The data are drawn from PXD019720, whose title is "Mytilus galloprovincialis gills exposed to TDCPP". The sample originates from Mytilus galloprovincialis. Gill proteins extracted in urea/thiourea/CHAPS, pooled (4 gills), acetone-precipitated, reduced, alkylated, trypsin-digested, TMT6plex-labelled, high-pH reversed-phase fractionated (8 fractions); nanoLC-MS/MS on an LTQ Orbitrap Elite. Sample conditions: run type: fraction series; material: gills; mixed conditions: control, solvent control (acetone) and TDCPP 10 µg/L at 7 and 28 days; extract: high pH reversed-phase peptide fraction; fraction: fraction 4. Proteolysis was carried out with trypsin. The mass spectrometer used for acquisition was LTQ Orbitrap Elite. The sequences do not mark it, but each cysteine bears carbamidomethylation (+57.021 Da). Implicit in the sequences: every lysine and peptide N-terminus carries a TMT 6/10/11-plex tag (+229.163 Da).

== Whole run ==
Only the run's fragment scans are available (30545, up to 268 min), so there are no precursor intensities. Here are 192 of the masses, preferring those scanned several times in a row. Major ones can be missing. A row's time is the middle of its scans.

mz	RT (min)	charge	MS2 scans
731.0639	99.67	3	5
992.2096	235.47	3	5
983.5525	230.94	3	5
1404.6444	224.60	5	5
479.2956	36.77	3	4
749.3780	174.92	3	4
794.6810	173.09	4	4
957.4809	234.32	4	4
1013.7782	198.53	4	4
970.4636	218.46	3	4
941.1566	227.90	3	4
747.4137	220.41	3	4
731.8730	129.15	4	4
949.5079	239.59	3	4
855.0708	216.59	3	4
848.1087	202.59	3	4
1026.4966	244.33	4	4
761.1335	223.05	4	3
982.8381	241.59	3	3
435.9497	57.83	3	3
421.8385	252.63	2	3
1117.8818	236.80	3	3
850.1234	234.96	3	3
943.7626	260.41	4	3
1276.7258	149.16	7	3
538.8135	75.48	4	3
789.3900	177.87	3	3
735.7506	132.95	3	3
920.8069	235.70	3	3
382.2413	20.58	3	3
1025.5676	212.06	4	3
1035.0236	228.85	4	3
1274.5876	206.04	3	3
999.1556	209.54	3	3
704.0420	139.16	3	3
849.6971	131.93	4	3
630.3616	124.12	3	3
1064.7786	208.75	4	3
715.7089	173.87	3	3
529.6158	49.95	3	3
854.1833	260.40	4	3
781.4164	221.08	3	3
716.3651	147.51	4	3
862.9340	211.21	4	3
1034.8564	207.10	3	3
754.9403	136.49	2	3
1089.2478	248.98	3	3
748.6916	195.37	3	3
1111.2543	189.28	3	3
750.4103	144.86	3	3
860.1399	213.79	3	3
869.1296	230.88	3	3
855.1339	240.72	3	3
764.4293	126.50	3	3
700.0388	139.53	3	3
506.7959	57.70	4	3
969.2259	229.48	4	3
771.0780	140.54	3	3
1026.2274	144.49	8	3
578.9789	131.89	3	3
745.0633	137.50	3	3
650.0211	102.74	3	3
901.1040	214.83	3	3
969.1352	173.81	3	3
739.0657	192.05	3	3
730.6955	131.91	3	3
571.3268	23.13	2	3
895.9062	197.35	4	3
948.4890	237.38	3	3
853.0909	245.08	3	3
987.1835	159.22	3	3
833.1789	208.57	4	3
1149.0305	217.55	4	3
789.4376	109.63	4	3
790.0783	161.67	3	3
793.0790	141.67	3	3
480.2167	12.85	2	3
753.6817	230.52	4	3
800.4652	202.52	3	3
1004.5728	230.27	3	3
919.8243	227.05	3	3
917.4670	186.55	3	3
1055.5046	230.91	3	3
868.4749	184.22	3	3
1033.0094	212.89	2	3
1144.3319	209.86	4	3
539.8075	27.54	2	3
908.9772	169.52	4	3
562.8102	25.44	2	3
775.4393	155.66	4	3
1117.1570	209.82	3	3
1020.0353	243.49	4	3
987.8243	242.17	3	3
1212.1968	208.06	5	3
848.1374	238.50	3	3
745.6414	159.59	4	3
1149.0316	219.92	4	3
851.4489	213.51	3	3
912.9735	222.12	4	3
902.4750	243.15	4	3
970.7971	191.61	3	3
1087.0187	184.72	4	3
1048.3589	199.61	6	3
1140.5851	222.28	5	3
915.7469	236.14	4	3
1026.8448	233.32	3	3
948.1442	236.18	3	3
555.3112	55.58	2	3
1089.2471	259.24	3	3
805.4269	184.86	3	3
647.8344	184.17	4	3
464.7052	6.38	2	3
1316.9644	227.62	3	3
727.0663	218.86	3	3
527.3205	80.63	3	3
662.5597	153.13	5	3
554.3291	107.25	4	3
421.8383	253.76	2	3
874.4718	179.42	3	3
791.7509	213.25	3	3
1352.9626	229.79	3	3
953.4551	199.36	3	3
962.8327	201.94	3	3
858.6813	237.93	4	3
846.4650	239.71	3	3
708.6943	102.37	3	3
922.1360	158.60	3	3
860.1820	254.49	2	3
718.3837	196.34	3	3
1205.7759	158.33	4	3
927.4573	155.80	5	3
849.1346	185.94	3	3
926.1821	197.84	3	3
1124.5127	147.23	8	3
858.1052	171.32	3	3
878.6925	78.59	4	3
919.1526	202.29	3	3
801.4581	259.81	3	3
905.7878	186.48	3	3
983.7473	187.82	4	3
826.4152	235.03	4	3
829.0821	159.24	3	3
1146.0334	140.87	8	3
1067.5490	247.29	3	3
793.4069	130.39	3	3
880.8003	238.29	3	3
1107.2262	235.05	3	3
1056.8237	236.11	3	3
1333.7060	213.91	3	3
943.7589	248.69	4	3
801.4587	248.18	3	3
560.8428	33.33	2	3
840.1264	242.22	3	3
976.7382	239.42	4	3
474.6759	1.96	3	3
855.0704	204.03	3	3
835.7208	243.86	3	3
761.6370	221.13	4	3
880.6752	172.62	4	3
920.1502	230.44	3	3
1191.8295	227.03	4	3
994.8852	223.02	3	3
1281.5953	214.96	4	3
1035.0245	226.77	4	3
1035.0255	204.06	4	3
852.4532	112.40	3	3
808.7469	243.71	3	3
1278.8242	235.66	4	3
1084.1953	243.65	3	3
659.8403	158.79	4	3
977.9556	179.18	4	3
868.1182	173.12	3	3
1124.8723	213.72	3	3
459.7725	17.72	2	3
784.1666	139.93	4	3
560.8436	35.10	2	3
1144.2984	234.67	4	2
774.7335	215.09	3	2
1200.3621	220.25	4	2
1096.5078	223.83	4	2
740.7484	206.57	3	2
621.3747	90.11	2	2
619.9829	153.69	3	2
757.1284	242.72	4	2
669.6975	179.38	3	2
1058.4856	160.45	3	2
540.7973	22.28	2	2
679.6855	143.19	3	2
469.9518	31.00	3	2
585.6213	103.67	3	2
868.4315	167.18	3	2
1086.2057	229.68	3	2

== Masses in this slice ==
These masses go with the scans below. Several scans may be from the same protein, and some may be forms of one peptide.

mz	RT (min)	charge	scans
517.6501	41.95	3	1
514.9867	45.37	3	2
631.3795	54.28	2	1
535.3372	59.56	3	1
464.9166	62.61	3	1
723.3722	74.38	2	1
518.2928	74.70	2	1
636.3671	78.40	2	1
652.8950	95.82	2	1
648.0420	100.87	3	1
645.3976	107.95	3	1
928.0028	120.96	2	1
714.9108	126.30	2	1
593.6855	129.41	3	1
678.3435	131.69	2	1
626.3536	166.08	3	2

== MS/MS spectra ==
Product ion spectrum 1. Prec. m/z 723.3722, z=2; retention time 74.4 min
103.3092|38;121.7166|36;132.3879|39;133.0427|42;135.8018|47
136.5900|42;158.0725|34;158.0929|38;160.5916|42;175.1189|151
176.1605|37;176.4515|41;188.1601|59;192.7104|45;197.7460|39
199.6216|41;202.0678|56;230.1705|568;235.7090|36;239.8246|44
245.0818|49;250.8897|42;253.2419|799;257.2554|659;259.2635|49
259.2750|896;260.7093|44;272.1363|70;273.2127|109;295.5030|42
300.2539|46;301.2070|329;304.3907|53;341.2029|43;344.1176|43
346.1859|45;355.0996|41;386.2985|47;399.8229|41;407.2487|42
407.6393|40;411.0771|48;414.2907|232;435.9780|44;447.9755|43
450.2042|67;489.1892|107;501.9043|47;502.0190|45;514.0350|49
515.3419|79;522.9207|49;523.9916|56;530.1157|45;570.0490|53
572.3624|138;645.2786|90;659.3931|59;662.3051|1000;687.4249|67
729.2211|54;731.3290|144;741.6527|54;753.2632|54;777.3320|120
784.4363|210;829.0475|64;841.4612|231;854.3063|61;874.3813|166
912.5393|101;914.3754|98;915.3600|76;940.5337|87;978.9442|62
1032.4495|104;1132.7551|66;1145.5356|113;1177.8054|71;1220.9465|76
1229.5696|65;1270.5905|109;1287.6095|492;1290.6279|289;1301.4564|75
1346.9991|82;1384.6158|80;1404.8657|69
Fragment assignments: nothing assigned
Possible sequences: no reliable match

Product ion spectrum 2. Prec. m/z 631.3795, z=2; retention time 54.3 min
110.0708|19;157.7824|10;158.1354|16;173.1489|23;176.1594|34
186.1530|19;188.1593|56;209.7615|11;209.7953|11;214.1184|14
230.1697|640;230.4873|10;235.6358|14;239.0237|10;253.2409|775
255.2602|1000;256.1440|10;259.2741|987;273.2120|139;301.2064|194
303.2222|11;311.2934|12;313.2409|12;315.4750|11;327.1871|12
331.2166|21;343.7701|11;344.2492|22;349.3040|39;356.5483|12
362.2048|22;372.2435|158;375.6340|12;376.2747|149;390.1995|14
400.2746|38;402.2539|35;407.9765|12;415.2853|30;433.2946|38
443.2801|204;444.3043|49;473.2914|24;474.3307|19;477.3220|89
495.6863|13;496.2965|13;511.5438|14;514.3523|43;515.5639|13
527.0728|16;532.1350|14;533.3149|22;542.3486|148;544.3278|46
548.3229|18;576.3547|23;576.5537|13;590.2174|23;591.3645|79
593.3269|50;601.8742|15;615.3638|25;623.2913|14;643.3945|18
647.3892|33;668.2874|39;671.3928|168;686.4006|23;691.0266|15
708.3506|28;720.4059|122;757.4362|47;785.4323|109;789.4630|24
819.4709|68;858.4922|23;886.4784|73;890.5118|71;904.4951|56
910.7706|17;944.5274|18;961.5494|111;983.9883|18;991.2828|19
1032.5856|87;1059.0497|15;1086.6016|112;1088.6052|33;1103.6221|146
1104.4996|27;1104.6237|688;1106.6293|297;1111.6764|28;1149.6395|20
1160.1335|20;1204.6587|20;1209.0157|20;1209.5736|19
Fragment assignments:
376.2747  y1
477.3220  y2
591.3645  y3
720.4059  y4
819.4709  y5
890.5118  y6
961.5494  y7
301.2064  b1
372.2435  b2
443.2801  b3
542.3486  b4
671.3928  b5
785.4323  b6
886.4784  b7
944.5274  y7-NH3
273.2120  a1
344.2492  a2
415.2853  a3
514.3523  a4
643.3945  a5
757.4362  a6
230.1697  whole tag
Possible sequences:
1. AAAVENTK, 99%

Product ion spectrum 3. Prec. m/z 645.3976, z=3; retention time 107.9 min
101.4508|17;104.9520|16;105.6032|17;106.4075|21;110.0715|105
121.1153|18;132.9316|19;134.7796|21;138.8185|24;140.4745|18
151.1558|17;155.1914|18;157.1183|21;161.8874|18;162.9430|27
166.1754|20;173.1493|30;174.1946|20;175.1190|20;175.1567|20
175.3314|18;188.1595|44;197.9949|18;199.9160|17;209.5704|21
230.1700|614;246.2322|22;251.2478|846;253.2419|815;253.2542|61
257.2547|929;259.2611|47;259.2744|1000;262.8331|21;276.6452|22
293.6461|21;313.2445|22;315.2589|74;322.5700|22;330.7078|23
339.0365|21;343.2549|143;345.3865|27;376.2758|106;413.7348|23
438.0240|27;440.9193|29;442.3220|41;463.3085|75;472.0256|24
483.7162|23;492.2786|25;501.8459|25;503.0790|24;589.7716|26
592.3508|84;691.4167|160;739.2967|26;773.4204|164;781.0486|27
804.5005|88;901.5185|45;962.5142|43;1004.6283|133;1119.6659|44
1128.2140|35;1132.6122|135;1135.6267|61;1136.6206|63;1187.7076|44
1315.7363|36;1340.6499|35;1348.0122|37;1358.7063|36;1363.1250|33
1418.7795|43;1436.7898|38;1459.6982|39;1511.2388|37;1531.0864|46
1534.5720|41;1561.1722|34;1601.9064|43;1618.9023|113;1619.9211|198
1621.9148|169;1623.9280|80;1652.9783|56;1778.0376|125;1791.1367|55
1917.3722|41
Fragment assignments:
376.2758  y1
463.3085  y2
592.3508  y3
691.4167  y4
804.5005  y5
343.2549  b1
442.3220  b2
773.4204  b5
315.2589  a1
230.1700  whole tag
Possible sequences:
1. IVSEDKIVESK, 90%

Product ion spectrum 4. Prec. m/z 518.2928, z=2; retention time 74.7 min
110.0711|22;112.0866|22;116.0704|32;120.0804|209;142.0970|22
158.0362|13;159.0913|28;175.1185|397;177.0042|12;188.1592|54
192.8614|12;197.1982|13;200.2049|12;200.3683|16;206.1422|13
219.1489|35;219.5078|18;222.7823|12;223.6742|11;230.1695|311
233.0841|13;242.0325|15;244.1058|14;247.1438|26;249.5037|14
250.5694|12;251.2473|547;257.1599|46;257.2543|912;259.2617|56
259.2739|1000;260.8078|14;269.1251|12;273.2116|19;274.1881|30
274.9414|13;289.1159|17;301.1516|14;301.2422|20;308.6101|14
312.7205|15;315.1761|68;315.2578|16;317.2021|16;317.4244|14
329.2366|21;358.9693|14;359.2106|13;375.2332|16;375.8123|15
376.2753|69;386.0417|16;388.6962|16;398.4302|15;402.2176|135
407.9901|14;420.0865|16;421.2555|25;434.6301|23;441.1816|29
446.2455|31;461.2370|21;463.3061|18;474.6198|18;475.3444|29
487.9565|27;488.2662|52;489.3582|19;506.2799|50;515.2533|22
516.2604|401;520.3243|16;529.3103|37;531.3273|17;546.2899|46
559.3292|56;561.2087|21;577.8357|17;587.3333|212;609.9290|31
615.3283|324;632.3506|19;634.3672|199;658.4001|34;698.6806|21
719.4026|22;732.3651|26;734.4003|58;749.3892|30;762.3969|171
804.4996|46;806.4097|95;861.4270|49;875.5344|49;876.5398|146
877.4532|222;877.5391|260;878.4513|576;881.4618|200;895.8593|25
Fragment assignments:
175.1185  y1
274.1881  y2
421.2555  y3
520.3243  y4
634.3672  y5
749.3892  y6
402.2176  b2
516.2604  b3
615.3283  b4
762.3969  b5
257.1599  y2-NH3
732.3651  y6-NH3
488.2662  a3
587.3333  a4
734.4003  a5
112.0866  immonium R-NH3
120.0804  immonium F
230.1695  whole tag
Possible sequences:
1. GDNVFVR, 99%

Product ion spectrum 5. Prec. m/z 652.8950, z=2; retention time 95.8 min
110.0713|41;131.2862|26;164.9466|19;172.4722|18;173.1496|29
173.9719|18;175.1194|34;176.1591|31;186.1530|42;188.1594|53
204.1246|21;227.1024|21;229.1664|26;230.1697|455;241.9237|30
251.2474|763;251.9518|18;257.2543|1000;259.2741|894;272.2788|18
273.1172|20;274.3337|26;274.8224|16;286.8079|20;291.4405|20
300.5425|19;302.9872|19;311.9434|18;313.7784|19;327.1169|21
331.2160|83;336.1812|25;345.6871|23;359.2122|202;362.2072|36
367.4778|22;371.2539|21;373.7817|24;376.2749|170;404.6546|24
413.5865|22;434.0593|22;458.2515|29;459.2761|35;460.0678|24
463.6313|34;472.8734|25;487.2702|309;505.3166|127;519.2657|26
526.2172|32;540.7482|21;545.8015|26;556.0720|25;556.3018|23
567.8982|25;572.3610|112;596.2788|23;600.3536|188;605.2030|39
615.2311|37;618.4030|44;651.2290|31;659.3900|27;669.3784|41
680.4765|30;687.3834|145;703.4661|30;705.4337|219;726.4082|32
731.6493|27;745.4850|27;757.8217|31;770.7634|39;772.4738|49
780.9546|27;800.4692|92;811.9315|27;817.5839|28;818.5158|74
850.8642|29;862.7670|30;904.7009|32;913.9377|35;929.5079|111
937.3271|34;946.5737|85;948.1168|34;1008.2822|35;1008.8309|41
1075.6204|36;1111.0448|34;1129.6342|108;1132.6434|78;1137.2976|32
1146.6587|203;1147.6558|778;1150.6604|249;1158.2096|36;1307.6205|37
Fragment assignments:
376.2749  y1
505.3166  y2
618.4030  y3
705.4337  y4
818.5158  y5
946.5737  y6
359.2122  b1
487.2702  b2
600.3536  b3
687.3834  b4
800.4692  b5
929.5079  b6
669.3784  b4-H2O
331.2160  a1
459.2761  a2
572.3610  a3
659.3900  a4
772.4738  a5
230.1697  whole tag
Possible sequences:
1. EQISLEK, 90%

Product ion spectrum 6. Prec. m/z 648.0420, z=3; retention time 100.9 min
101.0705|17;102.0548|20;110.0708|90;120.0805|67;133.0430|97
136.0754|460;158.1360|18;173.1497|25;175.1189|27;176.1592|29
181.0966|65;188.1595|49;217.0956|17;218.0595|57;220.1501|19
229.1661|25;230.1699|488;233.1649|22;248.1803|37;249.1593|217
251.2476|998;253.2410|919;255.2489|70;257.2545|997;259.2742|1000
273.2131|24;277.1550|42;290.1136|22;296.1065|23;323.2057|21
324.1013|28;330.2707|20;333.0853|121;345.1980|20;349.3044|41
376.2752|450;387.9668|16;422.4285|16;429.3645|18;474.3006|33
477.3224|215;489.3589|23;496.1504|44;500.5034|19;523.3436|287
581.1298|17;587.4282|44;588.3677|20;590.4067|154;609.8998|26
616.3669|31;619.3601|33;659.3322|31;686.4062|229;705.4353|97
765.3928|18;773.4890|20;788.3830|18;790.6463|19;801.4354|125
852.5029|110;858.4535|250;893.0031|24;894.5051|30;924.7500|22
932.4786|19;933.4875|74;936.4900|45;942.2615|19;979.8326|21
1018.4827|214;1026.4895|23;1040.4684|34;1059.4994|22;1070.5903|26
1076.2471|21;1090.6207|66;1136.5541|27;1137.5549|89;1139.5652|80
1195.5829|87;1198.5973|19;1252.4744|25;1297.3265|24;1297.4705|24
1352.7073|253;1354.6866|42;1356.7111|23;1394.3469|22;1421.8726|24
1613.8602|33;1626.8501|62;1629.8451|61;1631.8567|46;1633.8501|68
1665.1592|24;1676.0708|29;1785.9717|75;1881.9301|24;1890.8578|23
Fragment assignments:
376.2752  y1
477.3224  y2
590.4067  y3
705.4353  y4
852.5029  y5
587.4282  b1
773.4890  b3
1090.6207  b6
1352.7073  b8
102.0548  immonium E
120.0805  immonium F
230.1699  whole tag
Possible sequences:
1. KGETTDFDITK, 90%

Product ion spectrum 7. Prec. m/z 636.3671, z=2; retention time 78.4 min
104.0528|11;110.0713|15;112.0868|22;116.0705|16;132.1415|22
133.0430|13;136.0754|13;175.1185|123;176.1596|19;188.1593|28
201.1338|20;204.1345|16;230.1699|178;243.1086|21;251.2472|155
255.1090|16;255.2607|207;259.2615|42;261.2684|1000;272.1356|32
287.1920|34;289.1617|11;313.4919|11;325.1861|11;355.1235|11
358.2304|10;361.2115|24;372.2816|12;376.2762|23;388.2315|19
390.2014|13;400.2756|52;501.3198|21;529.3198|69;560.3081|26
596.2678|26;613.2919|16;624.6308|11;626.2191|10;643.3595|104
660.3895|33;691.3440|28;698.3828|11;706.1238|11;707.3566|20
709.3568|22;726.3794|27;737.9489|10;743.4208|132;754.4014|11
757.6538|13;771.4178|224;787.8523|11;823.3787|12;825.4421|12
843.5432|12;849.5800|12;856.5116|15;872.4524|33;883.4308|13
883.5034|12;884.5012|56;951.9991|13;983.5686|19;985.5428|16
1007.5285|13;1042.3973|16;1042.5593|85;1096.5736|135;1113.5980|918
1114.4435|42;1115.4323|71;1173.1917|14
Fragment assignments:
175.1185  y1
289.1617  y2
743.4208  y6
872.4524  y7
985.5428  y8
287.1920  b1
400.2756  b2
529.3198  b3
983.5686  b7
272.1356  y2-NH3
726.3794  y6-NH3
372.2816  a2
501.3198  a3
112.0868  immonium R-NH3
230.1699  whole tag
Possible sequences:
1. GLEVIQNNR, 90%

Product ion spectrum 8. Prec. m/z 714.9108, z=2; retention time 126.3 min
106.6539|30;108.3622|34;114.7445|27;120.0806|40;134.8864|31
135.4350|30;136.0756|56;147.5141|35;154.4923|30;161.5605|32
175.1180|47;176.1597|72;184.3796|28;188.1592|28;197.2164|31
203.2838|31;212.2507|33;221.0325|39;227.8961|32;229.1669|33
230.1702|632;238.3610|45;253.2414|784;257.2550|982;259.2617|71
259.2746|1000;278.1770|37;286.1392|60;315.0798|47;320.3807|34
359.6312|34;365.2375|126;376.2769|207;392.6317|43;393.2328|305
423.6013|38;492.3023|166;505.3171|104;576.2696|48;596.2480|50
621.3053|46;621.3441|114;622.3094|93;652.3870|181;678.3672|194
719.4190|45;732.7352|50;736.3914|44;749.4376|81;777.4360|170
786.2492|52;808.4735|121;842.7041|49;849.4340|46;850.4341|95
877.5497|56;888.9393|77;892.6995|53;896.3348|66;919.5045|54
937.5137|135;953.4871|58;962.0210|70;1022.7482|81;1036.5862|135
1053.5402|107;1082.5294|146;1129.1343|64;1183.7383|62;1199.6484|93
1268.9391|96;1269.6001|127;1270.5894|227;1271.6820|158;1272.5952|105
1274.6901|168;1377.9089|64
Fragment assignments:
376.2769  y1
505.3171  y2
652.3870  y3
808.4735  y5
937.5137  y6
1036.5862  y7
393.2328  b1
492.3023  b2
621.3441  b3
678.3672  b4
777.4360  b5
1053.5402  b7
919.5045  y6-H2O
365.2375  a1
749.4376  a5
286.1392  VEG internal
120.0806  immonium F
136.0756  immonium Y
230.1702  whole tag
Possible sequences:
1. YVEGVFEK, 99%

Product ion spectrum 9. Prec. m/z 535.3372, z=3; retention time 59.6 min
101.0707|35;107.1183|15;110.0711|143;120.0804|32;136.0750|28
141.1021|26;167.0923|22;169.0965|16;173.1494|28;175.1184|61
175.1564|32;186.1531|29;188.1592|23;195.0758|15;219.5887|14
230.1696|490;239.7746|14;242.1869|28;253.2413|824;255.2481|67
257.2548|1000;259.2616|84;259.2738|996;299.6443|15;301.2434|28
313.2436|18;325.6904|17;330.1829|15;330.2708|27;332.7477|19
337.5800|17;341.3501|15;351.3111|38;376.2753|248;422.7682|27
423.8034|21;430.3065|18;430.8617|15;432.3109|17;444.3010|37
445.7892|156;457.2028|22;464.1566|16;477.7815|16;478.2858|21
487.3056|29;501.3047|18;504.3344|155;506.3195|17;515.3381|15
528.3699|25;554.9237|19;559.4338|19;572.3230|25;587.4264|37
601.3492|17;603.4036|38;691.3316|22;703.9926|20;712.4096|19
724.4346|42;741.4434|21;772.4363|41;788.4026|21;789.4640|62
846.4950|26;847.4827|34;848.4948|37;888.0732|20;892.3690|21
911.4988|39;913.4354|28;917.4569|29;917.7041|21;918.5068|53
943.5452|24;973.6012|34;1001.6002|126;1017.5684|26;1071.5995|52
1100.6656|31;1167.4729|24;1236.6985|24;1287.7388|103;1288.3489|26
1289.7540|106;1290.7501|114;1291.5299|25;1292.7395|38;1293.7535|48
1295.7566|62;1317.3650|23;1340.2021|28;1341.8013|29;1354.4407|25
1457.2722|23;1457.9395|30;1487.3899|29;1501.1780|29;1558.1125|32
Fragment assignments:
376.2753  y1
504.3344  y2
603.4036  y3
789.4640  y5
918.5068  y6
1017.5684  y7
587.4264  b1
1001.6002  b5
501.3047  b5²⁺
1100.6656  b6
487.3056  y2-NH3
772.4363  y5-NH3
559.4338  a1
973.6012  a5
101.0707  immonium Q
230.1696  whole tag
Possible sequences:
1. KVEGEVQK, 90%

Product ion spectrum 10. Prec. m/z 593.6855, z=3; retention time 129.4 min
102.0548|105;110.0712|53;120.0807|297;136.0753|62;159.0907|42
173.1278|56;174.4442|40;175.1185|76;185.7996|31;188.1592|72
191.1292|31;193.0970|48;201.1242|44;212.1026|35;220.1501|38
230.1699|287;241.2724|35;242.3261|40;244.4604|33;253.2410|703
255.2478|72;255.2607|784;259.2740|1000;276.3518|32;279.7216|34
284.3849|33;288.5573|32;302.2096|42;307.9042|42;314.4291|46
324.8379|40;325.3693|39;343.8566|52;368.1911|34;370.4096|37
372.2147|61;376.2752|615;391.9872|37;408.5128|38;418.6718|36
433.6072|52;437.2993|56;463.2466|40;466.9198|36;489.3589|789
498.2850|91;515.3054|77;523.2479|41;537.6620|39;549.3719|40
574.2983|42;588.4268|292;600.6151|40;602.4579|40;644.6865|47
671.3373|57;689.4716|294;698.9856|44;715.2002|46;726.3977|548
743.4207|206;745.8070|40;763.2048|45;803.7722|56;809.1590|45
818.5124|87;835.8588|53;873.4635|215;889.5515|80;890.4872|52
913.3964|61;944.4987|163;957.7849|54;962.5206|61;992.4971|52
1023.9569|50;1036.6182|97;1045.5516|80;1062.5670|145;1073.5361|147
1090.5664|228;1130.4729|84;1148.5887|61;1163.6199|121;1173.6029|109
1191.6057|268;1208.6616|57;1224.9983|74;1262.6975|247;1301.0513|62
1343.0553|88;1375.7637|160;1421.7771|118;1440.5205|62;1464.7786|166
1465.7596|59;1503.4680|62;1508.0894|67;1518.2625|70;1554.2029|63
Fragment assignments:
376.2752  y1
489.3589  y2
588.4268  y3
689.4716  y4
818.5124  y5
889.5515  y6
1036.6182  y7
515.3054  b2
743.4207  b4
372.2147  b4²⁺
890.4872  b5
1090.5664  b7
1191.6057  b8
498.2850  b2-NH3
726.3977  b4-NH3
873.4635  b5-NH3
944.4987  b6-NH3
1073.5361  b7-NH3
1173.6029  b8-H2O
1062.5670  a7
1163.6199  a8
102.0548  immonium E
120.0807  immonium F
230.1699  whole tag
Possible sequences:
1. ERIDFAETVLK, 95%

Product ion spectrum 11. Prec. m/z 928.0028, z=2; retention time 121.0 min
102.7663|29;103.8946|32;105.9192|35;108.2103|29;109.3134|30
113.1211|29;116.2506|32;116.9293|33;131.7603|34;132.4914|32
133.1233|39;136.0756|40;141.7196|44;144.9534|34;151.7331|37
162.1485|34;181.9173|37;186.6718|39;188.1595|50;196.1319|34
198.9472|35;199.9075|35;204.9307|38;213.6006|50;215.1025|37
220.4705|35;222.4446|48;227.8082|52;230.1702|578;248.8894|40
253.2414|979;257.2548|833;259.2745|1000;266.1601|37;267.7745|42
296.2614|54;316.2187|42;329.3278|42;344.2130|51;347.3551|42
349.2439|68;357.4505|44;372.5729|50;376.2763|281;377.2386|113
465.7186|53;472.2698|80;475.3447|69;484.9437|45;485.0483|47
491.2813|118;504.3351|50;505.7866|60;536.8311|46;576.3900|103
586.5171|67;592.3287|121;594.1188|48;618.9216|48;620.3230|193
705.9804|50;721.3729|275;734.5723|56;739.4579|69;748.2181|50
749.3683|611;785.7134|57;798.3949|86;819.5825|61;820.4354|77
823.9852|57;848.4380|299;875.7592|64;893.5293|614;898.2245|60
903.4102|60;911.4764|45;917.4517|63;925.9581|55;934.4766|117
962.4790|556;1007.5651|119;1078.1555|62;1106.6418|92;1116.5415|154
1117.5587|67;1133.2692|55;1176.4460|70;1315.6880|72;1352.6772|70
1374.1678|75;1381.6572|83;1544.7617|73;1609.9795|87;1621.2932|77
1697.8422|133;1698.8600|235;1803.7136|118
Fragment assignments:
376.2763  y1
475.3447  y2
576.3900  y3
739.4579  y4
893.5293  y6
1007.5651  y7
1106.6418  y8
377.2386  b1
491.2813  b2
620.3230  b3
749.3683  b4
848.4380  b5
962.4790  b6
349.2439  a1
592.3287  a3
721.3729  a4
820.4354  a5
136.0756  immonium Y
230.1702  whole tag
Possible sequences:
1. FNEEVNPGYTVK, 99%

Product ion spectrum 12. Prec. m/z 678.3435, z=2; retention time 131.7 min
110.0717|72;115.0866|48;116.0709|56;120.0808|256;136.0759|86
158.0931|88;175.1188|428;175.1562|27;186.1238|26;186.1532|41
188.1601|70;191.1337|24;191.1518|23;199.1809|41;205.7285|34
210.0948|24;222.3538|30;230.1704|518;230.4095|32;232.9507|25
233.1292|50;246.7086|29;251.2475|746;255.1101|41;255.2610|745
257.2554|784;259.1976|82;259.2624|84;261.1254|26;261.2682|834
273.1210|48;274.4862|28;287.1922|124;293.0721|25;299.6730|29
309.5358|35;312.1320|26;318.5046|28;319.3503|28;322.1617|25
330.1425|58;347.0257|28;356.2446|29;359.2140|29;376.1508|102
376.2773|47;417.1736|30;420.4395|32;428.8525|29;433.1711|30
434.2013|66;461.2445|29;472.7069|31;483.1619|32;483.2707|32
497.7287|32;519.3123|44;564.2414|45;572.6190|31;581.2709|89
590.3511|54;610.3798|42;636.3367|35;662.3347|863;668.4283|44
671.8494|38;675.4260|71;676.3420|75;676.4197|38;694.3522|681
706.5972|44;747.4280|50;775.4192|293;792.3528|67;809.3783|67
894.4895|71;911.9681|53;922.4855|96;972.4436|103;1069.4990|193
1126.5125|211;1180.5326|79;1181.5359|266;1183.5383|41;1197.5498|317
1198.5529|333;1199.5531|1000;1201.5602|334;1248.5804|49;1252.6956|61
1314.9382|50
Fragment assignments:
175.1188  y1
434.2013  y4
581.2709  y5
694.3522  y6
809.3783  y7
972.4436  y8
1069.4990  y9
287.1922  b1
662.3347  b4
775.4192  b5
922.4855  b6
158.0931  y1-NH3
273.1210  y2-NH3
330.1425  y3-NH3
417.1736  y4-NH3
564.2414  y5-NH3
676.3420  y6-H2O
792.3528  y7-NH3
259.1976  a1
519.3123  a3
747.4280  a5
894.4895  a6
376.1508  PYD internal
120.0808  immonium F
136.0759  immonium Y
230.1704  whole tag
Possible sequences:
1. GPYDLFSGDR, 99%

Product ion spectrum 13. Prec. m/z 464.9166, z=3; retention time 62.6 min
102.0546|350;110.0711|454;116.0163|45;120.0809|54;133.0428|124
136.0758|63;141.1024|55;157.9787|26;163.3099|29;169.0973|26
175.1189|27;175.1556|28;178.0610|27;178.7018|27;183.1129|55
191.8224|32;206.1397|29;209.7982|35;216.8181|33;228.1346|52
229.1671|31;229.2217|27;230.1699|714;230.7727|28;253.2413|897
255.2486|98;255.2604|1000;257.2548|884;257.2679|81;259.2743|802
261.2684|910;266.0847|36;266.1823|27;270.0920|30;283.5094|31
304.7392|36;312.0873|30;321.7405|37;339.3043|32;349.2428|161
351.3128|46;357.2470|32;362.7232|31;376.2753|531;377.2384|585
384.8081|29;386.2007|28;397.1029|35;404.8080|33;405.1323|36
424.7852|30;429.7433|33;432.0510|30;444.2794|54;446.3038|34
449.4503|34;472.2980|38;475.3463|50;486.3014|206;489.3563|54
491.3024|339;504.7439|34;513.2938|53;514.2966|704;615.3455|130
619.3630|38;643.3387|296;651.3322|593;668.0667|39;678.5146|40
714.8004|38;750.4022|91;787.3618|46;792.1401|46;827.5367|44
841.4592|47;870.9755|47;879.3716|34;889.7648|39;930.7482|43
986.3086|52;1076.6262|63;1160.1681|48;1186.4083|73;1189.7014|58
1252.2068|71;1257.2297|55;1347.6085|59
Fragment assignments:
376.2753  y1
491.3024  y2
651.3322  y3
750.4022  y4
377.2384  b1
514.2966  b2
643.3387  b3
349.2428  a1
486.3014  a2
615.3455  a3
102.0546  immonium E
110.0711  immonium H
120.0809  immonium F
133.0428  immonium C(cam)
230.1699  whole tag
Possible sequences:
1. FHEVCDK, 98%

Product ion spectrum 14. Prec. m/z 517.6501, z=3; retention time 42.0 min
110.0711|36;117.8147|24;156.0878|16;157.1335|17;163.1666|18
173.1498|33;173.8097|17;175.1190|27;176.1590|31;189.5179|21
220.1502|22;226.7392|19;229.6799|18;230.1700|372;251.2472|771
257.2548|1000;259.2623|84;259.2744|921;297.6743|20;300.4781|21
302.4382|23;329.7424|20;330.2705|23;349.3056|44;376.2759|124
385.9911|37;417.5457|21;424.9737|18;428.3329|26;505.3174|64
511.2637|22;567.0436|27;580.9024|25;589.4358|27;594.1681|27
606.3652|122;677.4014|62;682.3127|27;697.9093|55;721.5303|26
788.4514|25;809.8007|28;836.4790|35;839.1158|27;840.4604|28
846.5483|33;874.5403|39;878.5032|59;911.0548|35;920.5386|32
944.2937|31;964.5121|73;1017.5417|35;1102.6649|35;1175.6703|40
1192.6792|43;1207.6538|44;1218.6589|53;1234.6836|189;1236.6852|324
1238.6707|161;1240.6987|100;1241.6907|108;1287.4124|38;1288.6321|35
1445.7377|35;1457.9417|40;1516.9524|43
Fragment assignments:
376.2759  y1
505.3174  y2
606.3652  y3
677.4014  y4
964.5121  y7
874.5403  b4
1175.6703  b7
846.5483  a4
230.1700  whole tag
Possible sequences:
1. KESAATEK, 90%

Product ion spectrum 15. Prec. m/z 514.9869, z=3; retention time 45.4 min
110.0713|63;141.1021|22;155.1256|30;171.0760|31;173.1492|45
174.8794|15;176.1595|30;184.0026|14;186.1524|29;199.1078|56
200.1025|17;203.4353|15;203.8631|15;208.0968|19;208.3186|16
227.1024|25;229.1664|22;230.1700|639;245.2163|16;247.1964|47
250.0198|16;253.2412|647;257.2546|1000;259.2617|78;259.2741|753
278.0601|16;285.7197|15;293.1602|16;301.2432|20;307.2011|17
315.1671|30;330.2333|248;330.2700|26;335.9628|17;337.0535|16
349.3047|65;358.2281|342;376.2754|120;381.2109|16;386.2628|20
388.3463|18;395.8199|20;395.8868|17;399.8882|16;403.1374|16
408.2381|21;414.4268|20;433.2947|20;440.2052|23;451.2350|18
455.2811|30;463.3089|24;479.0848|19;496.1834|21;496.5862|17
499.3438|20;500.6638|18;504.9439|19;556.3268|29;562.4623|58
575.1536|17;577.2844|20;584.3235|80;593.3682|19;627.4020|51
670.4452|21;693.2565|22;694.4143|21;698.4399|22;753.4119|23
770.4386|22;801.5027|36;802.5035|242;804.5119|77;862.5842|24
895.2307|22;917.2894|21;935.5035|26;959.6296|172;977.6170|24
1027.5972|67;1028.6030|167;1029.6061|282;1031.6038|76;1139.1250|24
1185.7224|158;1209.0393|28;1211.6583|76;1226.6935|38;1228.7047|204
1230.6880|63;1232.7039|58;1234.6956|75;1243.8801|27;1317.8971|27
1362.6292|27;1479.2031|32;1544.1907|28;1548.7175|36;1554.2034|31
Fragment assignments:
376.2754  y1
959.6296  y4
1185.7224  y6
593.3682  y6²⁺
358.2281  b1
455.2811  b2
584.3235  b3
330.2333  a1
556.3268  a3
230.1700  whole tag
Possible sequences:
1. QPEPEKK, 45%

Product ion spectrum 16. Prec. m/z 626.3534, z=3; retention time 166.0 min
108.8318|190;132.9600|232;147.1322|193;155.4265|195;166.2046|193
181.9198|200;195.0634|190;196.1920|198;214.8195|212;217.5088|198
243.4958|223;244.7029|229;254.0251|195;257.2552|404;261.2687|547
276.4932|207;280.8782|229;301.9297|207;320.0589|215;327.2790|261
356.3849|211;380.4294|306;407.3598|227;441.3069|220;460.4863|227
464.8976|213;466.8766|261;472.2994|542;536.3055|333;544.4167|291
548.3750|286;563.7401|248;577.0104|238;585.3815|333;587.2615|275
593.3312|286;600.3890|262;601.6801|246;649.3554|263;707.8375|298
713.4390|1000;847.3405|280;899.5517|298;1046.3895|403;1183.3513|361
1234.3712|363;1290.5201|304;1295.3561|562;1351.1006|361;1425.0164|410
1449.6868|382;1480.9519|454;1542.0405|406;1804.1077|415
Fragment assignments:
536.3055  y2
593.3312  y3
472.2994  b2
585.3815  b3
713.4390  b4
Possible sequences:
1. ELLQISEEIGCK, 90%

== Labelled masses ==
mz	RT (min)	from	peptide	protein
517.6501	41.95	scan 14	KESAATEK	Actin-modulator (A0A8B6D0L8)
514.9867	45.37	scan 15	QPEPEKK (only a guess)	5'-AMP-activated protein kinase subunit beta-1 (A0A8B6BQ82), if the peptide is right
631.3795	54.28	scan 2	AAAVENTK	Choline dehydrogenase (A0A8B6G127)
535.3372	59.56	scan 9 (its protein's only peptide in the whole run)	KVEGEVQK	Golgin subfamily A member 4 (A0A8B6FPG0) (rests on one peptide)
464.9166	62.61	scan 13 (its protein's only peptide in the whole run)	FHEVCDK	ubiquitinyl hydrolase 1 (A0A8B6GNA6) (rests on one peptide)
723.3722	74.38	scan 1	unknown	-
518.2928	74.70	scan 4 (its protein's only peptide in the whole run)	GDNVFVR	MgC1q9 (rests on one peptide)
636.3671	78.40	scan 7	GLEVIQNNR	a variant or close relative of Choline dehydrogenase (A0A8B6G127)
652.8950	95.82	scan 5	EQISLEK	5'-AMP-activated protein kinase subunit beta-1 (A0A8B6BQ82)
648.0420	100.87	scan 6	KGETTDFDITK	mitogen-activated protein kinase kinase (A0A0C5PIY5)
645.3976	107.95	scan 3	IVSEDKIVESK	Dynein heavy chain 1, cytosolic (A0A8B6BSM2)
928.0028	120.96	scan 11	FNEEVNPGYTVK	L-dopachrome isomerase (A0A8B6DNR8)
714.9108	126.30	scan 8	YVEGVFEK	mitogen-activated protein kinase kinase (A0A0C5PIY5)
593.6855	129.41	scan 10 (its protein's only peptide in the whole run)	ERIDFAETVLK	Myosin I (A0A8B6C3L8) (rests on one peptide)
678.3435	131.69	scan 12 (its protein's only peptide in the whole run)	GPYDLFSGDR	Uncharacterized protein (A0A8B6DYA7) (rests on one peptide)
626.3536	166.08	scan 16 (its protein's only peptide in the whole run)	ELLQISEEIGCK	Nucleoside phosphorylase domain-containing protein (A0A8B6CR65) (rests on one peptide)

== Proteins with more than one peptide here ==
- Scans 2 and 7: 2 peptides of Choline dehydrogenase (MGAL_10B064129, A0A8B6G127) or of its close relatives.
- Scans 6 and 8: 2 peptides of mitogen-activated protein kinase kinase (MGAL_10B034566, A0A0C5PIY5). These scans cover residues 343-361 of its 370 residues.